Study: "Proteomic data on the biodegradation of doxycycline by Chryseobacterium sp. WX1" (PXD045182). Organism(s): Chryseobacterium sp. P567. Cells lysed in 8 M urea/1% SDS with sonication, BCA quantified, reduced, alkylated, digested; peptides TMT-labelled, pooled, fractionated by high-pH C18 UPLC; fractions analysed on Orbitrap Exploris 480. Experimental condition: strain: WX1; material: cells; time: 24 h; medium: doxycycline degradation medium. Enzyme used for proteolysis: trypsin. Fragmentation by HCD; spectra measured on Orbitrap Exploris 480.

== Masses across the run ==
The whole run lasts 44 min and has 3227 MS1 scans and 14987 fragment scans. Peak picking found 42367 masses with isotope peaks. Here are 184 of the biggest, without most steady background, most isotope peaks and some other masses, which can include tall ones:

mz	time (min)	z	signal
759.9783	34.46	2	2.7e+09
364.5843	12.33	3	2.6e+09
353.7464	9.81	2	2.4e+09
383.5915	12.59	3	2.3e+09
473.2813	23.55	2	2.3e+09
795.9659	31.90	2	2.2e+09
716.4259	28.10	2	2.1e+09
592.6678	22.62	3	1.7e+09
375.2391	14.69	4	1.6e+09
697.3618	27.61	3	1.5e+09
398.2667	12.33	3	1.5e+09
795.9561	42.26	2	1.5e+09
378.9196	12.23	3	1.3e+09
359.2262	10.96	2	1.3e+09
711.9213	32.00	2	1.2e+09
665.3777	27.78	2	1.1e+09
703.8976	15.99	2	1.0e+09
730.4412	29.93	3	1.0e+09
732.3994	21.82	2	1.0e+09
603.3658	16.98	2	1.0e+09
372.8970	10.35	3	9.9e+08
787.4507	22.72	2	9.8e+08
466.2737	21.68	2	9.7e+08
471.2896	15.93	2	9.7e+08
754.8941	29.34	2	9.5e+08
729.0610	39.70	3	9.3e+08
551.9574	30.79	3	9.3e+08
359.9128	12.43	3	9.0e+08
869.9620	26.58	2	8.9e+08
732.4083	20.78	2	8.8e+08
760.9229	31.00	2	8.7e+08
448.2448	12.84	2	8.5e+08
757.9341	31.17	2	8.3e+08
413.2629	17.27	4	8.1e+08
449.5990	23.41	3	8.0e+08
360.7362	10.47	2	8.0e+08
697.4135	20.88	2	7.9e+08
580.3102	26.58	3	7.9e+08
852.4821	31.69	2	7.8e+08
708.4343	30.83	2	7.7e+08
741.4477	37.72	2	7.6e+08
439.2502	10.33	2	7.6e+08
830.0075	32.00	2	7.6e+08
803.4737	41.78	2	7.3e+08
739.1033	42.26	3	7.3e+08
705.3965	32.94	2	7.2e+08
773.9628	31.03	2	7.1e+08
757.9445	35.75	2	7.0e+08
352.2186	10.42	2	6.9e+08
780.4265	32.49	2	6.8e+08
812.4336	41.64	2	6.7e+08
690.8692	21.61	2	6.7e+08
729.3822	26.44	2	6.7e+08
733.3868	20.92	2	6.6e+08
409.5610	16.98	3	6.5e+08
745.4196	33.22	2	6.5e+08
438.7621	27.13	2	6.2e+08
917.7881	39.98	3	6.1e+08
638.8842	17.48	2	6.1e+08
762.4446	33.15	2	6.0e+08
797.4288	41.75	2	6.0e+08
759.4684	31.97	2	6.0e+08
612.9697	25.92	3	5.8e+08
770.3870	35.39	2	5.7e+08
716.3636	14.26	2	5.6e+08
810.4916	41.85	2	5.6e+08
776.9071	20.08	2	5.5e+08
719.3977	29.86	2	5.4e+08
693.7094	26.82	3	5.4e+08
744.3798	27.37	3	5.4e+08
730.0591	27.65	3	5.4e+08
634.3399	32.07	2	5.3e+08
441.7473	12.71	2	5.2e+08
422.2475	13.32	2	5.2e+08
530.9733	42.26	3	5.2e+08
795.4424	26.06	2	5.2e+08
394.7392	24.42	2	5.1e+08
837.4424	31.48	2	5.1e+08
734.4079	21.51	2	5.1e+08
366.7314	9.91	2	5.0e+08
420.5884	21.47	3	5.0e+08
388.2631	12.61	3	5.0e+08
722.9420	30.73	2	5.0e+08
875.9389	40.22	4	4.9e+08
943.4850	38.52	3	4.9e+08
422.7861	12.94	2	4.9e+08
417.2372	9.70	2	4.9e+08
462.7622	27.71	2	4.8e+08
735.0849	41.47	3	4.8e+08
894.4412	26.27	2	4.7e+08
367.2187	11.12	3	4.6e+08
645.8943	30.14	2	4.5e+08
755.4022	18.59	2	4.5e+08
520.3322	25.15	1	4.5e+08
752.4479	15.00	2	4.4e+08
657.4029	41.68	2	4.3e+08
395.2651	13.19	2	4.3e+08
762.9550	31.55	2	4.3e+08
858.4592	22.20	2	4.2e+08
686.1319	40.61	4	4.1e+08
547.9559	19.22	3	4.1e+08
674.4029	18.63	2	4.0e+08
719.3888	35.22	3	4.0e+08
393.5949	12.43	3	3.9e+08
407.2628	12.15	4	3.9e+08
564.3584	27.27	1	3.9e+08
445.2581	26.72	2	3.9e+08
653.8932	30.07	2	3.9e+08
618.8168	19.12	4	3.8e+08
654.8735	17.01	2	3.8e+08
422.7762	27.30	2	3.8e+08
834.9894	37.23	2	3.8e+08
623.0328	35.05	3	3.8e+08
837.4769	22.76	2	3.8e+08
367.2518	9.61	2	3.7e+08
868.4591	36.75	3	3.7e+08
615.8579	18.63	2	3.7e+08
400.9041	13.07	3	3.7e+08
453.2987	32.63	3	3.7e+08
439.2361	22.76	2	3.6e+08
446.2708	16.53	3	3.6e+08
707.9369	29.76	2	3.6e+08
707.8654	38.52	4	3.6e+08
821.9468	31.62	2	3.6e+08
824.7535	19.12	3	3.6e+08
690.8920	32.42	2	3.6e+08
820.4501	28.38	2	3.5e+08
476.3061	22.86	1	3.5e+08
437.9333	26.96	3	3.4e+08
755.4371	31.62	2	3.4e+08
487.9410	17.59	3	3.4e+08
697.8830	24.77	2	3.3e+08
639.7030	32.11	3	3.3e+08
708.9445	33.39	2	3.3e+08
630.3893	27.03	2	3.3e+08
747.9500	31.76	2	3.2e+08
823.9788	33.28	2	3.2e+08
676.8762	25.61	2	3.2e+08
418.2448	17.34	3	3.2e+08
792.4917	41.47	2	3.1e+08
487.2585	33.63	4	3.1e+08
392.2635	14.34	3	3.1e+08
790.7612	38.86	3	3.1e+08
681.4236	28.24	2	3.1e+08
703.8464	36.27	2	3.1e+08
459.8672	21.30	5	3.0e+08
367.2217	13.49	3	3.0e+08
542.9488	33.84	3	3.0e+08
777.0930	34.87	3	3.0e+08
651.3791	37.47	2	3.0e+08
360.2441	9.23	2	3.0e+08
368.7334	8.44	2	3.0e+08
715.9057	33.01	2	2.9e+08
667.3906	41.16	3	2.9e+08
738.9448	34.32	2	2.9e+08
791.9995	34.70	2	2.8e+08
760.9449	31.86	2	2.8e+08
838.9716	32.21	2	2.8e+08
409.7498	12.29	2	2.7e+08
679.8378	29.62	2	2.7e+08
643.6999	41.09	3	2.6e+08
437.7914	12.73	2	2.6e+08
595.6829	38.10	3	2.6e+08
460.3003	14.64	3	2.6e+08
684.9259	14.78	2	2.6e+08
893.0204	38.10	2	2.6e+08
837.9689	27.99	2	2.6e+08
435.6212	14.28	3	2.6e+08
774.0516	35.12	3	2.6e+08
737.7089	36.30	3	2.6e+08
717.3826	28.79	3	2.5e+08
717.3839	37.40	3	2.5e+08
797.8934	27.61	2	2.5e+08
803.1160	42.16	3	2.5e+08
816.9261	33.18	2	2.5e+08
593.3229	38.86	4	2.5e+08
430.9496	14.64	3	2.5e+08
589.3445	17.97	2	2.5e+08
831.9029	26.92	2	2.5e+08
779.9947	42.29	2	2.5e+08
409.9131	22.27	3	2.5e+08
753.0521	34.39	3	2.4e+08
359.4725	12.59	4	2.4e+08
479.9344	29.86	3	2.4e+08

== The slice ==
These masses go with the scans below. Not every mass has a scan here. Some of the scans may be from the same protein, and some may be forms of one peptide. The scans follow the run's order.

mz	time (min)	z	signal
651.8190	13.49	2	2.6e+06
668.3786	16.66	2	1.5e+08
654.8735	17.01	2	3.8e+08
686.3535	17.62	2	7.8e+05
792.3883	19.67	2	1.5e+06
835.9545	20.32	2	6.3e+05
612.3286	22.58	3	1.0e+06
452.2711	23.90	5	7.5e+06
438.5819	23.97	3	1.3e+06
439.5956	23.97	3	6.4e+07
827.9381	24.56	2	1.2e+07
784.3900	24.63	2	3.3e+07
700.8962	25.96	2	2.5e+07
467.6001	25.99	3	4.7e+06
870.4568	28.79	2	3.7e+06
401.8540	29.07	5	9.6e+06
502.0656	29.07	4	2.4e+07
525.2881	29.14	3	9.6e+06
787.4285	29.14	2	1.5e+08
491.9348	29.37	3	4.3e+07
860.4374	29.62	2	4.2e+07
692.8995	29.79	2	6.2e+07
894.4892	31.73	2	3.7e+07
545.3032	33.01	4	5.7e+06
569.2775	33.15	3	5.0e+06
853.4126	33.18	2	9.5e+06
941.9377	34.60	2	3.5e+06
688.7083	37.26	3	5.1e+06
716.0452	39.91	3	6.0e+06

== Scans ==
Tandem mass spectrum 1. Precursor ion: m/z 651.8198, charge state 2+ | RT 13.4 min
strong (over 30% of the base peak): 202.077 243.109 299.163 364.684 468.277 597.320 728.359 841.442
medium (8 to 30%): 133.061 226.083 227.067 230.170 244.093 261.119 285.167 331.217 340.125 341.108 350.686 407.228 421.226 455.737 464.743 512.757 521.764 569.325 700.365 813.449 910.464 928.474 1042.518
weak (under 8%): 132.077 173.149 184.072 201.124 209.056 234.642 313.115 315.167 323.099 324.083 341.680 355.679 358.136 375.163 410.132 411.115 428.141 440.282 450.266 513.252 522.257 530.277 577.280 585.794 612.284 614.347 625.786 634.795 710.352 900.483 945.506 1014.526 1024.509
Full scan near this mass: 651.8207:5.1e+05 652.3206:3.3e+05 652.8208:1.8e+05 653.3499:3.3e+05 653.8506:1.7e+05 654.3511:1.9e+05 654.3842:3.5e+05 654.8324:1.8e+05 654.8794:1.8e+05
Candidate sequences:
1) [TMT6plex]-THEMLSNQN: 99%
Source protein: T9SS type A sorting domain-containing protein (EU348_20180, A0A411DSR9, Chryseobacterium indologenes)
Explained peaks: 133.061 = y1 | 201.124 = int LS | 230.170 = intact tag | 243.109 = y2-H2O | 244.093 = y2-NH3 | 261.119 = y2 | 315.167 = int LSN | 331.217 = b1 | 355.679 = b4-H2O²⁺ | 358.136 = y3-NH3 | 364.684 = b4²⁺ | 375.163 = y3 | 421.226 = b5²⁺ | 440.282 = a2 | 450.266 = b2-H2O | 455.737 = b6-H2O²⁺ | 464.743 = b6²⁺ | 468.277 = b2 | 512.757 = b7-H2O²⁺ | 513.252 = b7-NH3²⁺ | 521.764 = b7²⁺ | 569.325 = a3 | 577.280 = b8-NH3²⁺ | 585.794 = b8²⁺ | 597.320 = b3 | 700.365 = a4 | 710.352 = b4-H2O | 728.359 = b4 | 813.449 = a5 | 841.442 = b5 | 900.483 = a6 | 910.464 = b6-H2O | 928.474 = b6 | 1014.526 = a7 | 1024.509 = b7-H2O | 1042.518 = b7

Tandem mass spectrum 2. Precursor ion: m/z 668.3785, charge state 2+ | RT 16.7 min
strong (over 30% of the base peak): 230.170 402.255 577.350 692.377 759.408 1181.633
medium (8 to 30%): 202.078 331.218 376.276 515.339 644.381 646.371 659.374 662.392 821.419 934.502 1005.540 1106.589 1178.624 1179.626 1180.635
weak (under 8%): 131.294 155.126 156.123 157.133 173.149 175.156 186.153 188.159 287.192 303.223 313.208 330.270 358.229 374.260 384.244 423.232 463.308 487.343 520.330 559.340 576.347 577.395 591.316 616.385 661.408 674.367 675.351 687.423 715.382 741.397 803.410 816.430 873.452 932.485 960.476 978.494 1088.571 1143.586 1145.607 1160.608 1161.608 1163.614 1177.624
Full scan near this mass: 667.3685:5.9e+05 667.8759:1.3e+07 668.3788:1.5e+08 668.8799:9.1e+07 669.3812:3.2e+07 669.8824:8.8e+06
Candidate sequences:
1) [TMT6plex]-TAIEN[Deamidated]GGSK[TMT6plex]: 50%
2) [TMT6plex]-TALEN[Deamidated]GGSK[TMT6plex]: 50%
Source protein: Glyoxalase/bleomycin resistance/extradiol dioxygenase family protein (EU348_09750, A0A411DMD9, Chryseobacterium indologenes)
Explained peaks, taking the likeliest candidate: 230.170 = intact tag | 303.223 = a1 | 331.218 = b1 | 374.260 = a2 | 376.276 = y1 | 384.244 = b2-H2O | 402.255 = b2 | 463.308 = y2 | 487.343 = a3 | 515.339 = b3 | 520.330 = y3 | 559.340 = y4-H2O | 577.350 = y4 | 616.385 = a4 | 644.381 = b4 | 659.374 = precursor-H2O²⁺ | 674.367 = y5-H2O | 675.351 = y5-NH3 | 692.377 = y5 | 741.397 = b5-H2O | 759.408 = b5 | 803.410 = y6-H2O | 816.430 = b6 | 821.419 = y6 | 873.452 = b7 | 932.485 = a8 | 934.502 = y7 | 960.476 = b8 | 1005.540 = y8

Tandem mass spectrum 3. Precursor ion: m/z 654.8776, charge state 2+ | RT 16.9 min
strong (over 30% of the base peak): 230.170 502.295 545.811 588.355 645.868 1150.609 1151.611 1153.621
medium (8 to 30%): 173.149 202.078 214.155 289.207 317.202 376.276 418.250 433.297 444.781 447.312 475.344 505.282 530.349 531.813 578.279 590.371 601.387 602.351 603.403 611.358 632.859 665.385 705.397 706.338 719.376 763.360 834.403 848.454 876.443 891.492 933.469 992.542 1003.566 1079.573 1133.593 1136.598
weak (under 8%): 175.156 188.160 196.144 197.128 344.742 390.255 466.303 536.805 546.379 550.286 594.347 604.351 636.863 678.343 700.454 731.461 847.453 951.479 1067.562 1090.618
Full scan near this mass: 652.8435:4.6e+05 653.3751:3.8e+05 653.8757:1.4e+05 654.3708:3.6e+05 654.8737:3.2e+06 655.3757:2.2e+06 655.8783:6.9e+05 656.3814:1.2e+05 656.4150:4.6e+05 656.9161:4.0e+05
Candidate sequences:
1) [TMT6plex]-STC[Carbamidomethyl]QGIGK[TMT6plex]: 90%
Source protein: Chaperone protein DnaJ (dnaJ, A0A1Z3VXR9, Chryseobacterium indologenes)
Explained peaks: 230.170 = intact tag | 289.207 = a1 | 317.202 = b1 | 376.276 = y1 | 390.255 = a2 | 418.250 = b2 | 433.297 = y2 | 546.379 = y3 | 550.286 = a3 | 578.279 = b3 | 603.403 = y4 | 645.868 = precursor-H2O²⁺ | 678.343 = a4 | 706.338 = b4 | 731.461 = y5 | 763.360 = b5 | 848.454 = a6 | 876.443 = b6 | 891.492 = y6 | 933.469 = b7 | 992.542 = y7

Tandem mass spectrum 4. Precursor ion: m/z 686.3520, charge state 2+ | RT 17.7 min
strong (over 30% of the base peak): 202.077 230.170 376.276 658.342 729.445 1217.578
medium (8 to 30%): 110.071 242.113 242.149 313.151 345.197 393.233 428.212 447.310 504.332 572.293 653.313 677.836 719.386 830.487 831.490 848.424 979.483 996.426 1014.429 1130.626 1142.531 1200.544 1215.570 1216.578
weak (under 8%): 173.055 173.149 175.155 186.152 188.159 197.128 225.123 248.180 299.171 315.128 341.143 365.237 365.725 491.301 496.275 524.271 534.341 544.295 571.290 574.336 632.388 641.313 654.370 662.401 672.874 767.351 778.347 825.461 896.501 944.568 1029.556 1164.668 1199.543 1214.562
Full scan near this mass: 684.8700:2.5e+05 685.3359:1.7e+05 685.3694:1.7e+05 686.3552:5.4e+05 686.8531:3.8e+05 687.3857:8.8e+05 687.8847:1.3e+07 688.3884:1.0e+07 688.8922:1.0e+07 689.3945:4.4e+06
Candidate sequences:
1) [TMT6plex]-YMENNDK[TMT6plex]: 98%
Source protein: RagB/SusD family nutrient uptake outer membrane protein (EU348_08335, A0A411DLF7, Chryseobacterium indologenes)
Explained peaks: 230.170 = intact tag | 365.237 = a1 | 376.276 = y1 | 393.233 = b1 | 491.301 = y2 | 496.275 = a2 | 524.271 = b2 | 653.313 = b3 | 677.836 = precursor-NH3²⁺ | 719.386 = y4 | 767.351 = b4 | 848.424 = y5 | 979.483 = y6 | 996.426 = b6

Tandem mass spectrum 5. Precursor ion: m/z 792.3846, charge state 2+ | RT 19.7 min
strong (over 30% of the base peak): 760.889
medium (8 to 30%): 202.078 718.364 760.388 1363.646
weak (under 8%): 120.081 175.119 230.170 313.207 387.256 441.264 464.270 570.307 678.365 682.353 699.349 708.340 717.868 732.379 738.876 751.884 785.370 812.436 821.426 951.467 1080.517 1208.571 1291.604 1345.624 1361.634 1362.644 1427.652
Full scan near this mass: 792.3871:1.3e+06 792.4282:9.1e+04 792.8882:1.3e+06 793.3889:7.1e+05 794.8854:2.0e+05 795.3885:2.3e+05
Candidate sequences:
1) [TMT6plex]-M[Oxidation]QEEIGTGGGGFR: 90%
Source protein: DUF4872 domain-containing protein (EG352_13320, A0AAD1DWV7, Chryseobacterium indologenes)
Explained peaks: 120.081 = imm. F | 175.119 = y1 | 230.170 = intact tag | 441.264 = b2-CH4SO | 570.307 = b3-CH4SO | 699.349 = b4-CH4SO | 708.340 = y8 | 760.388 = precursor-CH4SO²⁺ | 812.436 = b5-CH4SO | 821.426 = y9

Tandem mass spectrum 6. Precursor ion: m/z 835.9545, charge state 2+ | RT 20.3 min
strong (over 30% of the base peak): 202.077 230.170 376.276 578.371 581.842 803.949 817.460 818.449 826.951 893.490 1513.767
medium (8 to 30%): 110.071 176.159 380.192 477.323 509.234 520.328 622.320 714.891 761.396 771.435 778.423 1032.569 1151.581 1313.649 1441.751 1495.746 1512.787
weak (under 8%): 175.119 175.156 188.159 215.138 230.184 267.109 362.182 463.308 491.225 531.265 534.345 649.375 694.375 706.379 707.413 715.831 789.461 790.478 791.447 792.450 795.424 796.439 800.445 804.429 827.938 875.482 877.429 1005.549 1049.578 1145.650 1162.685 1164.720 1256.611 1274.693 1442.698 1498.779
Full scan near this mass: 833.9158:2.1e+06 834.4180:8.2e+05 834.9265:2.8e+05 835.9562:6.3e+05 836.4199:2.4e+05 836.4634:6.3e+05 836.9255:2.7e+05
Candidate sequences:
1) ELHEIRPFEGSK[TMT6plex]: 99%
Source protein: Histidine ammonia-lyase (hutH, A0AAJ1VLR7, Chryseobacterium gambrini)
Explained peaks: 110.071 = imm. H | 215.138 = a2 | 230.170 = intact tag | 362.182 = b3-H2O | 376.276 = y1 | 380.192 = b3 | 463.308 = y2 | 491.225 = b4-H2O | 509.234 = b4 | 520.328 = y3 | 581.842 = y8²⁺ | 622.320 = b5 | 649.375 = y4 | 706.379 = y10-NH3²⁺ | 714.891 = y10²⁺ | 761.396 = b6-NH3 | 771.435 = y11²⁺ | 778.423 = b6 | 796.439 = y5 | 826.951 = precursor-H2O²⁺ | 893.490 = y6 | 1032.569 = y7-NH3 | 1145.650 = y8-NH3 | 1151.581 = b9 | 1162.685 = y8 | 1274.693 = y9-NH3

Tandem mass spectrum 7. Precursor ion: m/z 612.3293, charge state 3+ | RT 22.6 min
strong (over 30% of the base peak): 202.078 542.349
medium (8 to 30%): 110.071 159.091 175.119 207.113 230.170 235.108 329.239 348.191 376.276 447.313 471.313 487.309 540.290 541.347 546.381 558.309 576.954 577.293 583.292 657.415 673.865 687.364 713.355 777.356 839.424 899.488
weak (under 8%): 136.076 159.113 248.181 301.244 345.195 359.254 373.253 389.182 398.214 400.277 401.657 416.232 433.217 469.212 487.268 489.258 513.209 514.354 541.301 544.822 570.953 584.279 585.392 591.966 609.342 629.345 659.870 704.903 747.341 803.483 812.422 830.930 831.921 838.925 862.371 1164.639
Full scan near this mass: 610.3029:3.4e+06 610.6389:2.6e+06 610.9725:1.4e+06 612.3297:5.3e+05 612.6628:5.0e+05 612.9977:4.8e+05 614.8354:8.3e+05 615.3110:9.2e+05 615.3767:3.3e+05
Candidate sequences:
1) [TMT6plex]-K[TMT6plex]GTLDDEEWQR: 90%
Source protein: Replicative DNA helicase (dnaB, A0AAD1DWI1, Chryseobacterium indologenes)
Explained peaks: 159.091 = imm. W | 175.119 = y1 | 230.170 = intact tag | 373.253 = b3²⁺ | 487.309 = b5²⁺ | 489.258 = y3 | 544.822 = b6²⁺ | 609.342 = b7²⁺ | 673.865 = b8²⁺ | 747.341 = y5 | 830.930 = b10²⁺ | 862.371 = y6

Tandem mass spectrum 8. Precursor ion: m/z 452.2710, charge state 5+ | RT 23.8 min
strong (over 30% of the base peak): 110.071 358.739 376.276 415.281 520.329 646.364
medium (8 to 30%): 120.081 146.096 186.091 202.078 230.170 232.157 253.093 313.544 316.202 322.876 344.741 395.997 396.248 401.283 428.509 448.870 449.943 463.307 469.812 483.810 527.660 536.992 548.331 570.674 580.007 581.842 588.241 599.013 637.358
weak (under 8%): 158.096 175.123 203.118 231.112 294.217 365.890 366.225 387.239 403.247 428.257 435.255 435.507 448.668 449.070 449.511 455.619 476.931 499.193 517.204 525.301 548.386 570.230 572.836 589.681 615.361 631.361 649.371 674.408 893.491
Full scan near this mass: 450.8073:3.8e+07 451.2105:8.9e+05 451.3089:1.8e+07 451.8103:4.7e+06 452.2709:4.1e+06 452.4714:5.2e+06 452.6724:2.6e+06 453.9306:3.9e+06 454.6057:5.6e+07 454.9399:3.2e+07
Relative to scan 6, this peptide measures about 586.42 Da heavier. Recurring here: that scan's y1, y2, y3, y4, y6 and y8²⁺.
Candidate sequences:
1) [TMT6plex]-K[TMT6plex]ELHEIRPFEGSK[TMT6plex]: 99%
Source protein: Histidine ammonia-lyase (hutH, A0AAJ1VLR7, Chryseobacterium gambrini)
Explained peaks: 110.071 = imm. H | 120.081 = imm. F | 230.170 = intact tag | 232.157 = y2²⁺ | 294.217 = b1²⁺ | 322.876 = b4³⁺ | 358.739 = b2²⁺ | 365.890 = b5³⁺ | 366.225 = b5³⁺ iso1 | 376.276 = y1 | 415.281 = b3²⁺ | 448.668 = precursor-H2O⁵⁺ | 448.870 = precursor-NH3⁵⁺ | 449.070 = precursor-NH3⁵⁺ iso1 | 455.619 = b7³⁺ | 463.307 = y2 | 476.931 = y10³⁺ | 483.810 = b4²⁺ | 520.329 = y3 | 525.301 = y7²⁺ | 536.992 = b9³⁺ | 548.331 = b5²⁺ | 572.836 = y8-H2O²⁺ | 580.007 = b10³⁺ | 581.842 = y8²⁺ | 599.013 = b11³⁺ | 631.361 = y4-H2O | 637.358 = y9-H2O²⁺ | 646.364 = y9²⁺ | 649.371 = y4 | 674.408 = b7-NH3²⁺ | 893.491 = y6

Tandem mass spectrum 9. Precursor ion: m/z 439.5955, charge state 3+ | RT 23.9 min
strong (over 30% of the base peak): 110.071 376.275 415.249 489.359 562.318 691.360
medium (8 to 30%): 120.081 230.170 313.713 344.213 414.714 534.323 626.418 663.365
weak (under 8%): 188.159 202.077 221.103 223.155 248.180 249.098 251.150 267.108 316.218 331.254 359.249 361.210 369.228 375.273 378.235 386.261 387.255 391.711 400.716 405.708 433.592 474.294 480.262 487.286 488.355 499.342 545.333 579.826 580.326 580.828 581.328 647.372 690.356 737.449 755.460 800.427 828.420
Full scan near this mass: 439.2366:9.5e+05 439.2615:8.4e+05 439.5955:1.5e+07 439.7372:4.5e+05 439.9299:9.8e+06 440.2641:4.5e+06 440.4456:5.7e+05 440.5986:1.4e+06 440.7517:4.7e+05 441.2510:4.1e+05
Candidate sequences:
1) [TMT6plex]-NAFEHLK[TMT6plex]: 99%
Source protein: Histidine ammonia-lyase (hutH, A0AAJ1VLR7, Chryseobacterium gambrini)
Explained peaks: 110.071 = imm. H | 120.081 = imm. F | 223.155 = int HL-CO | 230.170 = intact tag | 249.098 = int EH-H2O | 251.150 = int HL | 267.108 = int EH | 313.713 = y3²⁺ | 316.218 = a1 | 344.213 = b1 | 359.249 = y1-NH3 | 369.228 = y4-H2O²⁺ | 376.275 = y1 | 378.235 = y4²⁺ | 387.255 = a2 | 405.708 = b5-H2O²⁺ | 414.714 = b5²⁺ | 415.249 = b2 | 433.592 = precursor-H2O³⁺ | 487.286 = y6²⁺ | 489.359 = y2 | 534.323 = a3 | 562.318 = b3 | 626.418 = y3 | 663.365 = a4 | 691.360 = b4 | 737.449 = y4-H2O | 755.460 = y4 | 800.427 = a5 | 828.420 = b5

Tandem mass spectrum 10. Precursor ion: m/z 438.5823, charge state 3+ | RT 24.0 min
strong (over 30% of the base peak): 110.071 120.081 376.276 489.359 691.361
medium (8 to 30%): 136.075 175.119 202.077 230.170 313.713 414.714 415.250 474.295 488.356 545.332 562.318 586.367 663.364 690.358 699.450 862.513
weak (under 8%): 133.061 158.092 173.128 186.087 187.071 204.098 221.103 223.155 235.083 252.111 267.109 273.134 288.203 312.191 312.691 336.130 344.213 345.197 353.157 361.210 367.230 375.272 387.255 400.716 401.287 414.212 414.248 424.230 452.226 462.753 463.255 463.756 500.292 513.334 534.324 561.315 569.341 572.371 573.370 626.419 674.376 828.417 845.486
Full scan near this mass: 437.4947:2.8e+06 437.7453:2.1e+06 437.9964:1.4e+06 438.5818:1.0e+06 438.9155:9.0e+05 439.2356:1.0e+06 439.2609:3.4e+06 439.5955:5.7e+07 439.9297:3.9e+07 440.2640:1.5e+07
Candidate sequences:
1) VTNHYLGQLIR: 99%
Source protein: DUF4872 domain-containing protein (EG352_13320, A0AAD1DWV7, Chryseobacterium indologenes)
Explained peaks: 110.071 = imm. H | 136.075 = imm. Y | 158.092 = y1-NH3 | 173.128 = a2 | 175.119 = y1 | 288.203 = y2 | 353.157 = int TNH | 401.287 = y3 | 414.212 = int HYL | 424.230 = a4 | 452.226 = b4 | 500.292 = y8²⁺ | 569.341 = y5-NH3 | 586.367 = y5 | 699.450 = y6 | 845.486 = y7-NH3 | 862.513 = y7

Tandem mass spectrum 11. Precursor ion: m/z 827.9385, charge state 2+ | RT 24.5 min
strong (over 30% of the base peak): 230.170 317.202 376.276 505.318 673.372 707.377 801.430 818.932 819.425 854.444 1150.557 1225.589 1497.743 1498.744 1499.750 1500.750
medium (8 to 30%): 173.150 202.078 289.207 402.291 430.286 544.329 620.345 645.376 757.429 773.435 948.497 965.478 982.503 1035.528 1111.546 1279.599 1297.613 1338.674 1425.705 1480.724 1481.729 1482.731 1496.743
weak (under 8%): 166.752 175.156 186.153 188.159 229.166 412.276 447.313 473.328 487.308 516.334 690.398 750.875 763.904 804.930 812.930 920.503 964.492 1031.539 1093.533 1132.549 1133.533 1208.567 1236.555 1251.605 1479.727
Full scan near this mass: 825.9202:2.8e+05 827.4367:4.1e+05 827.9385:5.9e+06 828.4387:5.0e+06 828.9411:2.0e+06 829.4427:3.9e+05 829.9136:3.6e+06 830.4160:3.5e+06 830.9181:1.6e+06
Candidate sequences:
1) [TMT6plex]-SINEQFSDEK[TMT6plex]: 99%
Source protein: Glyoxalase/bleomycin resistance/extradiol dioxygenase family protein (EU348_09750, A0A411DMD9, Chryseobacterium indologenes)
Explained peaks: 230.170 = intact tag | 289.207 = a1 | 317.202 = b1 | 376.276 = y1 | 402.291 = a2 | 412.276 = b2-H2O | 430.286 = b2 | 487.308 = y2-H2O | 505.318 = y2 | 516.334 = a3 | 544.329 = b3 | 620.345 = y3 | 645.376 = a4 | 673.372 = b4 | 707.377 = y4 | 773.435 = a5 | 801.430 = b5 | 818.932 = precursor-H2O²⁺ | 819.425 = precursor-NH3²⁺ | 854.444 = y5 | 920.503 = a6 | 948.497 = b6 | 964.492 = y6-H2O | 965.478 = y6-NH3 | 982.503 = y6 | 1035.528 = b7 | 1093.533 = y7-H2O | 1111.546 = y7 | 1132.549 = b8-H2O | 1133.533 = b8-NH3 | 1150.557 = b8 | 1208.567 = y8-NH3 | 1225.589 = y8 | 1251.605 = a9 | 1279.599 = b9 | 1338.674 = y9

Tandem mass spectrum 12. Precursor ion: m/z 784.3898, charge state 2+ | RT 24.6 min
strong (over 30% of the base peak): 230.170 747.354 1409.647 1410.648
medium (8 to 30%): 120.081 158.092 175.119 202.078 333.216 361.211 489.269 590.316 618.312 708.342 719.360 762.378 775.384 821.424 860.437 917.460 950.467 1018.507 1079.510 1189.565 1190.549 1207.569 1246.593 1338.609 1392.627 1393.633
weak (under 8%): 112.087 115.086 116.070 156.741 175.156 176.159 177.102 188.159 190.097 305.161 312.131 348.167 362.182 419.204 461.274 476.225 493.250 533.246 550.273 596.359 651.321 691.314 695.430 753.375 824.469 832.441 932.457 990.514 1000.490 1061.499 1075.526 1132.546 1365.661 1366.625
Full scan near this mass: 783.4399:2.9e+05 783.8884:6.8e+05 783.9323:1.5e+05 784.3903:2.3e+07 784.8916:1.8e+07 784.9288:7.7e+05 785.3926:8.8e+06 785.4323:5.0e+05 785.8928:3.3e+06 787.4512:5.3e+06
Against scan 5, this peptide measures about 15.99 Da lighter. The peaks in common include scan 5's y1, y8 and y9.
Candidate sequences:
1) [TMT6plex]-MQEEIGTGGGGFR: 99%
Source protein: DUF4872 domain-containing protein (EG352_13320, A0AAD1DWV7, Chryseobacterium indologenes)
Explained peaks: 112.087 = imm. R-NH3 | 120.081 = imm. F | 158.092 = y1-NH3 | 175.119 = y1 | 230.170 = intact tag | 305.161 = y2-NH3 | 333.216 = a1 | 361.211 = b1 | 362.182 = y3-NH3 | 419.204 = y4-NH3 | 461.274 = a2 | 476.225 = y5-NH3 | 489.269 = b2 | 493.250 = y5 | 533.246 = y6-NH3 | 550.273 = y6 | 590.316 = a3 | 618.312 = b3 | 651.321 = y7 | 691.314 = y8-NH3 | 708.342 = y8 | 719.360 = a4 | 747.354 = b4 | 775.384 = precursor-H2O²⁺ | 821.424 = y9 | 832.441 = a5 | 860.437 = b5 | 917.460 = b6 | 932.457 = y10-H2O | 950.467 = y10 | 990.514 = a7 | 1000.490 = b7-H2O | 1018.507 = b7 | 1061.499 = y11-H2O | 1075.526 = b8 | 1079.510 = y11 | 1132.546 = b9 | 1189.565 = b10 | 1190.549 = y12-NH3 | 1207.569 = y12 | 1246.593 = b11

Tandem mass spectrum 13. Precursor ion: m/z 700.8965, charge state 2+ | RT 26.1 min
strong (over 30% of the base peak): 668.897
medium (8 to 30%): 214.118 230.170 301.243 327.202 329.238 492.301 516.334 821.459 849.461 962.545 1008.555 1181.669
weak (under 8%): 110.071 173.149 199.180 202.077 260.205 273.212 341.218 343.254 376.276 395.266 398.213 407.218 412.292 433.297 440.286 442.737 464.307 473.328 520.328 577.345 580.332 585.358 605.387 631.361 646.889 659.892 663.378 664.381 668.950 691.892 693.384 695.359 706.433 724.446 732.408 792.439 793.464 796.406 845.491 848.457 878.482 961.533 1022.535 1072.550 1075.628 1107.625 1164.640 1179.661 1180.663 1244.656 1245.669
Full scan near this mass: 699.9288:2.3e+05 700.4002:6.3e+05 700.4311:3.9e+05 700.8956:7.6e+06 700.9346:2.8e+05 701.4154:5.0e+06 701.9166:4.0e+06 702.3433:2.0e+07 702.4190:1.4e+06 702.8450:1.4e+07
Candidate sequences:
1) [TMT6plex]-VYLTN[Deamidated]GM[Oxidation]K[TMT6plex]: 99%
Source protein: Putative beta-lactamase-inhibitor-like PepSY-like domain-containing protein (EU348_13035, A0A411DU23, Chryseobacterium indologenes)
Explained peaks: 230.170 = intact tag | 301.243 = a1 | 329.238 = b1 | 376.276 = y1 | 464.307 = a2 | 492.301 = b2 | 516.334 = y3-CH4SO | 580.332 = y3 | 605.387 = b3 | 631.361 = y4-CH4SO | 668.897 = precursor-CH4SO²⁺ | 691.892 = precursor-H2O²⁺ | 695.359 = y4 | 706.433 = b4 | 732.408 = y5-CH4SO | 793.464 = a5 | 796.406 = y5 | 821.459 = b5 | 845.491 = y6-CH4SO | 878.482 = b6 | 1008.555 = y7-CH4SO | 1072.550 = y7

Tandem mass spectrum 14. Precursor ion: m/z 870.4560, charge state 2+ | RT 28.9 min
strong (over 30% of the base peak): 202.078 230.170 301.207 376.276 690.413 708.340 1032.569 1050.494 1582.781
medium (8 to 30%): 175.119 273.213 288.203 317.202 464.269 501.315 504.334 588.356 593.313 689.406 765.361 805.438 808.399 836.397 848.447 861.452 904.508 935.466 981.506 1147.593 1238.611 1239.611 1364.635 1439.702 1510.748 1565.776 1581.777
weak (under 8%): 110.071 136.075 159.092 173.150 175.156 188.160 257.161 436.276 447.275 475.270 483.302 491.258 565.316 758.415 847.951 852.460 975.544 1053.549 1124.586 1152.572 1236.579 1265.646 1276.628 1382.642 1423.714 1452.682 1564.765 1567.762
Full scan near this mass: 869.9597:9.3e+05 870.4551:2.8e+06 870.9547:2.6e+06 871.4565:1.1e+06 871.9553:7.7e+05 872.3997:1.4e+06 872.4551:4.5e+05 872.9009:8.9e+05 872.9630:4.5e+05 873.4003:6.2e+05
Candidate sequences:
1) [TMT6plex]-AYEDGAVDWQK[TMT6plex]: 99%
Source protein: DUF3109 family protein (EU348_05565, A0A411DJZ9, Chryseobacterium indologenes)
Explained peaks: 136.075 = imm. Y | 159.092 = imm. W | 230.170 = intact tag | 273.213 = a1 | 301.207 = b1 | 376.276 = y1 | 436.276 = a2 | 464.269 = b2 | 504.334 = y2 | 565.316 = a3 | 593.313 = b3 | 690.413 = y3 | 708.340 = b4 | 765.361 = b5 | 805.438 = y4 | 808.399 = a6 | 836.397 = b6 | 861.452 = precursor-H2O²⁺ | 904.508 = y5 | 935.466 = b7 | 975.544 = y6 | 1032.569 = y7 | 1050.494 = b8 | 1147.593 = y8 | 1236.579 = b9 | 1276.628 = y9 | 1364.635 = b10 | 1439.702 = y10

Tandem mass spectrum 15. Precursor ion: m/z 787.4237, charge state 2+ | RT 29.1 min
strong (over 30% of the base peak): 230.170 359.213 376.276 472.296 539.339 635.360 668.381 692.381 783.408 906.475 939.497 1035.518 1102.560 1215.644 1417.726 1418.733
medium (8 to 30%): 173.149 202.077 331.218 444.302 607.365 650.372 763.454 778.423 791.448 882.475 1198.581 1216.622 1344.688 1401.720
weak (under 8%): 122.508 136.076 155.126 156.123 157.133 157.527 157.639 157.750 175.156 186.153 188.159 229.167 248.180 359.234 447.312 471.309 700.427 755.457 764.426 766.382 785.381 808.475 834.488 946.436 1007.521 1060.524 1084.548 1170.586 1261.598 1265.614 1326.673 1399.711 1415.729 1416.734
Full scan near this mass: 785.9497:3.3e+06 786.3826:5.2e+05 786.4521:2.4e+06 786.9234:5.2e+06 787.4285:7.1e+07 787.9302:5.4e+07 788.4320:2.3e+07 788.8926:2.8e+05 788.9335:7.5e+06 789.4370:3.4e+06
Candidate sequences:
1) [TMT6plex]-EIYGVDEYK[TMT6plex]: 90%
Source protein: Putative beta-lactamase-inhibitor-like PepSY-like domain-containing protein (EU348_13035, A0A411DU23, Chryseobacterium indologenes)
Explained peaks: 136.076 = imm. Y | 230.170 = intact tag | 331.218 = a1 | 359.213 = b1 | 376.276 = y1 | 444.302 = a2 | 472.296 = b2 | 539.339 = y2 | 607.365 = a3 | 635.360 = b3 | 650.372 = y3-H2O | 668.381 = y3 | 692.381 = b4 | 763.454 = a5 | 766.382 = y4-NH3 | 778.423 = precursor-H2O²⁺ | 783.408 = y4 | 791.448 = b5 | 882.475 = y5 | 906.475 = b6 | 939.497 = y6 | 1007.521 = a7 | 1035.518 = b7 | 1084.548 = y7-H2O | 1102.560 = y7 | 1170.586 = a8 | 1198.581 = b8 | 1215.644 = y8

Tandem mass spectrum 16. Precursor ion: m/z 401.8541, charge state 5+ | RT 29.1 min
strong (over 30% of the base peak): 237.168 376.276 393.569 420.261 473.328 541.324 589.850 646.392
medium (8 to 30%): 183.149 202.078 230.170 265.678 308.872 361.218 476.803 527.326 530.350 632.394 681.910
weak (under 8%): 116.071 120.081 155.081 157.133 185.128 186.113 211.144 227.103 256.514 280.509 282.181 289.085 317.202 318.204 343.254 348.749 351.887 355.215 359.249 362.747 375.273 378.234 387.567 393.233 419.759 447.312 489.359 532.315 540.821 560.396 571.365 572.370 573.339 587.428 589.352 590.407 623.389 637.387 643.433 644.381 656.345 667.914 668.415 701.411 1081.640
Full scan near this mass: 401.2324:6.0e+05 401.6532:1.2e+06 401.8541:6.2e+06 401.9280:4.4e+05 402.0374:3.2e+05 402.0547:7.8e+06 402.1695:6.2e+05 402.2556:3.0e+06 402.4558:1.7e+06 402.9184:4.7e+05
Candidate sequences:
1) [TMT6plex]-K[TMT6plex]HDLEPLALGPK[TMT6plex]: 99%
Source protein: a variant or close relative of Histidine ammonia-lyase (hutH, A0AAJ1VLR7, Chryseobacterium gambrini)
Explained peaks: 155.081 = int GP | 157.133 = int LA-CO | 183.149 = int PL-CO | 185.128 = int LA | 211.144 = int PL | 227.103 = int EP | 230.170 = intact tag | 237.168 = y2²⁺ | 265.678 = y3²⁺ | 280.509 = b3³⁺ | 282.181 = int PLA | 318.204 = b4³⁺ | 359.249 = y1-NH3 | 361.218 = b5³⁺ | 362.747 = b2²⁺ | 376.276 = y1 | 393.569 = b6³⁺ | 420.261 = b3²⁺ | 473.328 = y2 | 476.803 = b4²⁺ | 527.326 = y8²⁺ | 530.350 = y3 | 532.315 = b5-H2O²⁺ | 541.324 = b5²⁺ | 587.428 = b1 | 589.850 = b6²⁺ | 637.387 = b7-H2O²⁺ | 643.433 = y4 | 646.392 = b7²⁺ | 681.910 = b8²⁺ | 1081.640 = b5

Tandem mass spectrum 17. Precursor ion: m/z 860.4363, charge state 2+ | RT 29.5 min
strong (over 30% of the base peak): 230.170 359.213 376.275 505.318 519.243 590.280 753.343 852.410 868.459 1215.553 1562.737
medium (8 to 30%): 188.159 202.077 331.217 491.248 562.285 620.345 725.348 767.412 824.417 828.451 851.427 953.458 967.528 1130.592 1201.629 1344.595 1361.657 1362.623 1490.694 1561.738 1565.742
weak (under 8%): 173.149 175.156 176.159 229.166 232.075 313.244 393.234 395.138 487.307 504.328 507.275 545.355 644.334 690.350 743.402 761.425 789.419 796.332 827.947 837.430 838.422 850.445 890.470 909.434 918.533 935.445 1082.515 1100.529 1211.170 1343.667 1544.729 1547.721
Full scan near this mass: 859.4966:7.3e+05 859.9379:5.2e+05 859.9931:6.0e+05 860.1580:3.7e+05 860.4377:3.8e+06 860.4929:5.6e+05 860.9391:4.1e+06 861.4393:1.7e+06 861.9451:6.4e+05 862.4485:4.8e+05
Candidate sequences:
1) [TMT6plex]-EC[Carbamidomethyl]AYVTFDEK[TMT6plex]: 99%
Source protein: DUF3109 family protein (EU348_05565, A0A411DJZ9, Chryseobacterium indologenes)
Explained peaks: 230.170 = intact tag | 232.075 = int C[Carbamidomethyl]A | 331.217 = a1 | 359.213 = b1 | 376.275 = y1 | 395.138 = int C[Carbamidomethyl]AY | 487.307 = y2-H2O | 491.248 = a2 | 505.318 = y2 | 519.243 = b2 | 562.285 = a3 | 590.280 = b3 | 620.345 = y3 | 725.348 = a4 | 753.343 = b4 | 767.412 = y4 | 824.417 = a5 | 850.445 = y5-H2O | 851.427 = precursor-H2O²⁺ | 852.410 = b5 | 868.459 = y5 | 935.445 = b6-H2O | 953.458 = b6 | 967.528 = y6 | 1082.515 = b7-H2O | 1100.529 = b7 | 1130.592 = y7 | 1201.629 = y8 | 1215.553 = b8 | 1344.595 = b9 | 1361.657 = y9

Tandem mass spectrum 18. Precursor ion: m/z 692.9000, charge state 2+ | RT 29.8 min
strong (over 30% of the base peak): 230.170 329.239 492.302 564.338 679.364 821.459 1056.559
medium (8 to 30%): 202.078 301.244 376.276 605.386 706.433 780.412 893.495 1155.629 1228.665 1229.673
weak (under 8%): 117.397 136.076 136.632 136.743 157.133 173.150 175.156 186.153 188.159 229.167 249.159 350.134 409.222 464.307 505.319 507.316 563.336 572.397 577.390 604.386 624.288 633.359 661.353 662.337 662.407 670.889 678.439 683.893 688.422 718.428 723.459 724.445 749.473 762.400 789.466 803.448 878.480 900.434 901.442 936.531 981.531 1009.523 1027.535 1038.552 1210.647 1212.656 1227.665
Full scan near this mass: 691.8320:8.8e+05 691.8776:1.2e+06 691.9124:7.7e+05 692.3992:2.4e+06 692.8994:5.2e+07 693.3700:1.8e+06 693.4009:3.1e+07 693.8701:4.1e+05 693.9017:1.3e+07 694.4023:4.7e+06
Compared with scan 13, the neutral mass is about 15.99 Da lighter. Recurring here: that scan's b1, b2, b3, b4, b5, b6 and y1. Shifted by that mass: scan 13's y3 to 564.338, y4 to 679.364, y5 to 780.412, y7 to 1056.559.
Candidate sequences:
1) [TMT6plex]-VYLTN[Deamidated]GMK[TMT6plex]: 99%
Source protein: Putative beta-lactamase-inhibitor-like PepSY-like domain-containing protein (EU348_13035, A0A411DU23, Chryseobacterium indologenes)
Explained peaks: 136.076 = imm. Y | 230.170 = intact tag | 301.244 = a1 | 329.239 = b1 | 376.276 = y1 | 464.307 = a2 | 492.302 = b2 | 507.316 = y2 | 564.338 = y3 | 577.390 = a3 | 605.386 = b3 | 661.353 = y4-H2O | 662.337 = y4-NH3 | 678.439 = a4 | 679.364 = y4 | 683.893 = precursor-H2O²⁺ | 688.422 = b4-H2O | 706.433 = b4 | 762.400 = y5-H2O | 780.412 = y5 | 803.448 = b5-H2O | 821.459 = b5 | 878.480 = b6 | 893.495 = y6 | 981.531 = a7 | 1009.523 = b7 | 1038.552 = y7-H2O | 1056.559 = y7

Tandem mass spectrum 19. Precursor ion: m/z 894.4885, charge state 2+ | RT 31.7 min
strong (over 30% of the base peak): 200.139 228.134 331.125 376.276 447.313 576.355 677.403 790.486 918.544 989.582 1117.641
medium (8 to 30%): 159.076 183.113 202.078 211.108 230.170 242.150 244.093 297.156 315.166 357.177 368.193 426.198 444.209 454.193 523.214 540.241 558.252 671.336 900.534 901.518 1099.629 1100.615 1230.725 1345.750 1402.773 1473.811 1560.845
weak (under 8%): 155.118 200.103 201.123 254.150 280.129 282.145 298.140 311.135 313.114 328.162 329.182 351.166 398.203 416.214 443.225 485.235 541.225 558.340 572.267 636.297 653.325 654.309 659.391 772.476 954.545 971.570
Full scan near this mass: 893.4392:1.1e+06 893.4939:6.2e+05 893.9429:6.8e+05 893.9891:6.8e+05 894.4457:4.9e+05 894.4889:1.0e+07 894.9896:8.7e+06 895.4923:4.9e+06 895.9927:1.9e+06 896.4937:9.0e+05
Candidate sequences:
1) NLSAGDIQAQLTEAK[TMT6plex]: 99%
Source protein: Large ribosomal subunit protein uL29 (rpmC, A0A1Z3W856, Chryseobacterium indologenes)
Explained peaks: 159.076 = int SA | 183.113 = int LS-H2O | 200.103 = int QA | 200.139 = a2 | 201.123 = int LS | 211.108 = b2-NH3 | 228.134 = b2 | 230.170 = intact tag | 242.150 = int IQ | 244.093 = int AGD | 297.156 = b3-H2O | 298.140 = b3-NH3 | 315.166 = b3 | 328.162 = int QAQ | 329.182 = int LSAG | 331.125 = int SAGD | 357.177 = int DIQ | 368.193 = b4-H2O | 376.276 = y1 | 426.198 = b5-NH3 | 443.225 = b5 | 447.313 = y2 | 540.241 = b6-H2O | 541.225 = b6-NH3 | 558.252 = b6 | 558.340 = y3-H2O | 576.355 = y3 | 653.325 = b7-H2O | 654.309 = b7-NH3 | 659.391 = y4-H2O | 671.336 = b7 | 677.403 = y4 | 772.476 = y5-H2O | 790.486 = y5 | 900.534 = y6-H2O | 901.518 = y6-NH3 | 918.544 = y6 | 971.570 = y7-H2O | 989.582 = y7 | 1099.629 = y8-H2O | 1100.615 = y8-NH3 | 1117.641 = y8 | 1230.725 = y9 | 1345.750 = y10 | 1402.773 = y11 | 1473.811 = y12 | 1560.845 = y13

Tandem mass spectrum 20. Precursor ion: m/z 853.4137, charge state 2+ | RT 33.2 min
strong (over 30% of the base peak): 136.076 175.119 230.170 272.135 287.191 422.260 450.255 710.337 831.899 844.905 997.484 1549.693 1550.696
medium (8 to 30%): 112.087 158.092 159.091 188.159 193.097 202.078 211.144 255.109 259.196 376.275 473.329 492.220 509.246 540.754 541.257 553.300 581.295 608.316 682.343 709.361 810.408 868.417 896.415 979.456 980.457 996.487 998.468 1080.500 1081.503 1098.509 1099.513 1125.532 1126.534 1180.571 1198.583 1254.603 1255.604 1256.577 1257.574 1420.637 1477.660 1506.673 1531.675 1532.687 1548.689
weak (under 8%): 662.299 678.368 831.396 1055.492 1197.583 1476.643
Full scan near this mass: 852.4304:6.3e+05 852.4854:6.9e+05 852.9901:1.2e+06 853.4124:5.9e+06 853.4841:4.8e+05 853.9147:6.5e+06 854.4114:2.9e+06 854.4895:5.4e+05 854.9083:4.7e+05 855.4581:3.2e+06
Candidate sequences:
1) [TMT6plex]-GYMEWTTVGYNR: 99%
Source protein: T9SS type A sorting domain-containing protein (EU348_20180, A0A411DSR9, Chryseobacterium indologenes)
Explained peaks: 112.087 = imm. R-NH3 | 136.076 = imm. Y | 158.092 = y1-NH3 | 159.091 = imm. W | 175.119 = y1 | 230.170 = intact tag | 259.196 = a1 | 272.135 = y2-NH3 | 287.191 = b1 | 422.260 = a2 | 450.255 = b2 | 492.220 = y4-NH3 | 509.246 = y4 | 553.300 = a3 | 581.295 = b3 | 608.316 = y5 | 682.343 = a4 | 709.361 = y6 | 710.337 = b4 | 810.408 = y7 | 844.905 = precursor-NH3²⁺ | 868.417 = a5 | 896.415 = b5 | 979.456 = b6-H2O | 980.457 = b6-H2O iso1 | 996.487 = y8 | 1080.500 = b7-H2O | 1098.509 = b7 | 1099.513 = b7 iso1 | 1125.532 = y9 | 1197.583 = b8 | 1254.603 = b9 | 1256.577 = y10

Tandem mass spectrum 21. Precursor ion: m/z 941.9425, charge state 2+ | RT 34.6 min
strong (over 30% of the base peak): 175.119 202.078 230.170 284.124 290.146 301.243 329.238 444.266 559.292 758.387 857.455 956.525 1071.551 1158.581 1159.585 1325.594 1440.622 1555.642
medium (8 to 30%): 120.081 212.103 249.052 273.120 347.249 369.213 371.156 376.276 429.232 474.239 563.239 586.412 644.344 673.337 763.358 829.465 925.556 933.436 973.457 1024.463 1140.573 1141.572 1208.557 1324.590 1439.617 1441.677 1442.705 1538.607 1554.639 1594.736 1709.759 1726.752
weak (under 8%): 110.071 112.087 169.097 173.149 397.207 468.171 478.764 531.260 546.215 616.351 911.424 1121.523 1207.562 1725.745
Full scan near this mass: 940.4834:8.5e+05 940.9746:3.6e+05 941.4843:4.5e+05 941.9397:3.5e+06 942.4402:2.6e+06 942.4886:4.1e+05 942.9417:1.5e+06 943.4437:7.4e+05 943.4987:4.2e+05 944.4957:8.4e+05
Candidate sequences:
1) [TMT6plex]-VN[Deamidated]DNWNFSIGTDDR: 99%
Source protein: a variant or close relative of TonB-dependent receptor (EG352_16380, A0AAD0YY40, Chryseobacterium indologenes)
Explained peaks: 112.087 = imm. R-NH3 | 120.081 = imm. F | 175.119 = y1 | 230.170 = intact tag | 273.120 = y2-NH3 | 290.146 = y2 | 301.243 = a1 | 329.238 = b1 | 444.266 = b2 | 546.215 = y5-NH3 | 559.292 = b3 | 563.239 = y5 | 673.337 = b4 | 763.358 = y7 | 933.436 = precursor-NH3²⁺ | 973.457 = b6 | 1024.463 = y9 | 1207.562 = b8 | 1208.557 = b8 iso1 | 1324.590 = y11 | 1439.617 = y12 | 1554.639 = y13

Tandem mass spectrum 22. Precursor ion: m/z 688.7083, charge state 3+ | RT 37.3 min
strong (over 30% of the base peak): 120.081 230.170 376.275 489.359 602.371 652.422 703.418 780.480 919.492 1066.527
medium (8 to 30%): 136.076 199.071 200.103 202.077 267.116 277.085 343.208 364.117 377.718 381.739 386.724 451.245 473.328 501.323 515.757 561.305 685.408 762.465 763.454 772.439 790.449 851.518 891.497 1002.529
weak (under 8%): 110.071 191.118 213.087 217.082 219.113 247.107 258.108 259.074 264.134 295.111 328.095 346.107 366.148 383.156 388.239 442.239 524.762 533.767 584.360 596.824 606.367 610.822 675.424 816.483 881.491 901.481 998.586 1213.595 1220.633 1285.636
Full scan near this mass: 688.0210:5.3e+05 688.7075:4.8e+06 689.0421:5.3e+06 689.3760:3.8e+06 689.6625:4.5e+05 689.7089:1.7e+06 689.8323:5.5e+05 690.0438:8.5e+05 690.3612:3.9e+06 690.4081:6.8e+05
Candidate sequences:
1) [TMT6plex]-TGITTSEM[Oxidation]FAQYLK[TMT6plex]: 99%
Source protein: TlpA family protein disulfide reductase (EU348_02095, A0A411DI17, Chryseobacterium indologenes)
Explained peaks: 120.081 = imm. F | 136.076 = imm. Y | 191.118 = int FA-CO | 199.071 = int SE-H2O | 200.103 = int AQ | 217.082 = int SE | 219.113 = int FA | 230.170 = intact tag | 259.074 = int EM[Oxidation]-H2O | 267.116 = int M[Oxidation]F-CO | 277.085 = int EM[Oxidation] | 295.111 = int M[Oxidation]F | 346.107 = int SEM[Oxidation]-H2O | 364.117 = int SEM[Oxidation] | 366.148 = int M[Oxidation]FA | 376.275 = y1 | 388.239 = b2 | 473.328 = a3 | 489.359 = y2 | 501.323 = b3 | 584.360 = b4-H2O | 602.371 = b4 | 652.422 = y3 | 675.424 = a5 | 685.408 = b5-H2O | 703.418 = b5 | 762.465 = y4-H2O | 763.454 = y4-NH3 | 772.439 = b6-H2O | 780.480 = y4 | 790.449 = b6 | 851.518 = y5 | 891.497 = a7 | 901.481 = b7-H2O | 919.492 = b7 | 998.586 = y6 | 1002.529 = b8-CH4SO | 1066.527 = b8 | 1213.595 = b9 | 1220.633 = b10-CH4SO

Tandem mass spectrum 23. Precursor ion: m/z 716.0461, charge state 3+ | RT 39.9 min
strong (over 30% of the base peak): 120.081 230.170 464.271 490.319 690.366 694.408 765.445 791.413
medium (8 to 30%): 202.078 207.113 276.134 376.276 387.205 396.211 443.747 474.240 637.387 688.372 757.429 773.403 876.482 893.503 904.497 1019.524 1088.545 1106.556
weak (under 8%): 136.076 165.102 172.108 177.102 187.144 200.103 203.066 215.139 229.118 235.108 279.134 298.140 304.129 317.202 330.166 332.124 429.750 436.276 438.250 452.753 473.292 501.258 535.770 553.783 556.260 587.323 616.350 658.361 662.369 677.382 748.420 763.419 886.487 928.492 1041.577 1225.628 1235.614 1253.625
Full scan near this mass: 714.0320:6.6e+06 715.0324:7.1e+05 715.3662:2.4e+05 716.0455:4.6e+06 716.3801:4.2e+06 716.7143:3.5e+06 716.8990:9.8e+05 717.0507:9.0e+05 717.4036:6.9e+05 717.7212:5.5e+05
Candidate sequences:
1) [TMT6plex]-IFGEN[Deamidated]LDSLAMYADK[TMT6plex]: 55%
Source protein: CusA/CzcA family heavy metal efflux RND transporter (EU348_12650, A0A411DNN5, Chryseobacterium indologenes), if the peptide is right
Explained peaks: 120.081 = imm. F | 136.076 = imm. Y | 230.170 = intact tag | 376.276 = y1 | 473.292 = y2-H2O | 490.319 = b2 | 763.419 = a5 | 773.403 = b5-H2O | 791.413 = b5 | 886.487 = b6-H2O | 904.497 = b6 | 1019.524 = b7 | 1088.545 = b8-H2O | 1106.556 = b8

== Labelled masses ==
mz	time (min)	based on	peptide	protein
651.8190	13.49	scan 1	[TMT6plex]-THEMLSNQN	T9SS type A sorting domain-containing protein (A0A411DSR9)
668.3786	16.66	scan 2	[TMT6plex]-TAIEN[Deamidated]GGSK[TMT6plex] (I or L uncertain)	Glyoxalase/bleomycin resistance/extradiol dioxygenase family protein (A0A411DMD9)
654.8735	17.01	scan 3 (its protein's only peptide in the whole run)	[TMT6plex]-STC[Carbamidomethyl]QGIGK[TMT6plex]	dnaJ (rests on one peptide)
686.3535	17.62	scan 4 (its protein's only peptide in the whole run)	[TMT6plex]-YMENNDK[TMT6plex]	RagB/SusD family nutrient uptake outer membrane protein (A0A411DLF7) (rests on one peptide)
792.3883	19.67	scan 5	[TMT6plex]-M[Oxidation]QEEIGTGGGGFR	DUF4872 domain-containing protein (A0AAD1DWV7)
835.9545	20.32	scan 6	ELHEIRPFEGSK[TMT6plex]	hutH
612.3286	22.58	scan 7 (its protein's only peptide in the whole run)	[TMT6plex]-K[TMT6plex]GTLDDEEWQR	dnaB (rests on one peptide)
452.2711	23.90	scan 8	[TMT6plex]-K[TMT6plex]ELHEIRPFEGSK[TMT6plex]	hutH
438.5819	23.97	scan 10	VTNHYLGQLIR	DUF4872 domain-containing protein (A0AAD1DWV7)
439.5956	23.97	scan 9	[TMT6plex]-NAFEHLK[TMT6plex]	hutH
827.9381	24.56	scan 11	[TMT6plex]-SINEQFSDEK[TMT6plex]	Glyoxalase/bleomycin resistance/extradiol dioxygenase family protein (A0A411DMD9)
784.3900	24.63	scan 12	[TMT6plex]-MQEEIGTGGGGFR	DUF4872 domain-containing protein (A0AAD1DWV7)
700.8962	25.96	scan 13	[TMT6plex]-VYLTN[Deamidated]GM[Oxidation]K[TMT6plex]	Putative beta-lactamase-inhibitor-like PepSY-like domain-containing protein (A0A411DU23)
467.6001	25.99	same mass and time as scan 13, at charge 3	[TMT6plex]-VYLTN[Deamidated]GM[Oxidation]K[TMT6plex]	Putative beta-lactamase-inhibitor-like PepSY-like domain-containing protein (A0A411DU23)
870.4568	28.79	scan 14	[TMT6plex]-AYEDGAVDWQK[TMT6plex]	DUF3109 family protein (A0A411DJZ9)
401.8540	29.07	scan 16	[TMT6plex]-K[TMT6plex]HDLEPLALGPK[TMT6plex]	a variant or close relative of hutH
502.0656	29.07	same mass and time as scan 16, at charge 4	[TMT6plex]-K[TMT6plex]HDLEPLALGPK[TMT6plex]	a variant or close relative of hutH
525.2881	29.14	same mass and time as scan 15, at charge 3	[TMT6plex]-EIYGVDEYK[TMT6plex]	Putative beta-lactamase-inhibitor-like PepSY-like domain-containing protein (A0A411DU23)
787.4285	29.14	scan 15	[TMT6plex]-EIYGVDEYK[TMT6plex]	Putative beta-lactamase-inhibitor-like PepSY-like domain-containing protein (A0A411DU23)
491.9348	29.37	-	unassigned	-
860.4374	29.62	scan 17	[TMT6plex]-EC[Carbamidomethyl]AYVTFDEK[TMT6plex]	DUF3109 family protein (A0A411DJZ9)
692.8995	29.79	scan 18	[TMT6plex]-VYLTN[Deamidated]GMK[TMT6plex]	Putative beta-lactamase-inhibitor-like PepSY-like domain-containing protein (A0A411DU23)
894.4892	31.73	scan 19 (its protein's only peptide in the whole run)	NLSAGDIQAQLTEAK[TMT6plex]	rpmC (rests on one peptide)
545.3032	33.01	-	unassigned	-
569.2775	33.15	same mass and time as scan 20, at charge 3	[TMT6plex]-GYMEWTTVGYNR	T9SS type A sorting domain-containing protein (A0A411DSR9)
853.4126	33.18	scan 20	[TMT6plex]-GYMEWTTVGYNR	T9SS type A sorting domain-containing protein (A0A411DSR9)
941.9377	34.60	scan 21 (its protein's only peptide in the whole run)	[TMT6plex]-VN[Deamidated]DNWNFSIGTDDR	a variant or close relative of TonB-dependent receptor (A0AAD0YY40) (rests on one peptide)
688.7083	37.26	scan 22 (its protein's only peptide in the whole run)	[TMT6plex]-TGITTSEM[Oxidation]FAQYLK[TMT6plex]	TlpA family protein disulfide reductase (A0A411DI17) (rests on one peptide)
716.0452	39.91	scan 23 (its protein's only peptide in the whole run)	[TMT6plex]-IFGEN[Deamidated]LDSLAMYADK[TMT6plex] (uncertain)	CusA/CzcA family heavy metal efflux RND transporter (A0A411DNN5), if the peptide is right (rests on one peptide)

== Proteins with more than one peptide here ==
- Scans 1 and 20: 2 peptides of T9SS type A sorting domain-containing protein (EU348_20180, A0A411DSR9, Chryseobacterium indologenes). These scans cover residues 192-200 and 251-262 of its 552 residues.
- Scans 2 and 11: 2 peptides of Glyoxalase/bleomycin resistance/extradiol dioxygenase family protein (EU348_09750, A0A411DMD9, Chryseobacterium indologenes). These scans cover residues 28-37 and 92-100 of its 136 residues.
- Scans 5, 10 and 12: 2 peptides of DUF4872 domain-containing protein (EG352_13320, A0AAD1DWV7, Chryseobacterium indologenes). These scans cover residues 229-252 of its 331 residues.
- Scans 6, 8, 9 and 16: 4 peptides of Histidine ammonia-lyase (hutH, A0AAJ1VLR7, Chryseobacterium gambrini) or of its close relatives.
- Scans 13, 15 and 18: 2 peptides of Putative beta-lactamase-inhibitor-like PepSY-like domain-containing protein (EU348_13035, A0A411DU23, Chryseobacterium indologenes). These scans cover residues 48-64 of its 138 residues.
- Scans 14 and 17: 2 peptides of DUF3109 family protein (EU348_05565, A0A411DJZ9, Chryseobacterium indologenes). These scans cover residues 90-99 and 109-119 of its 194 residues.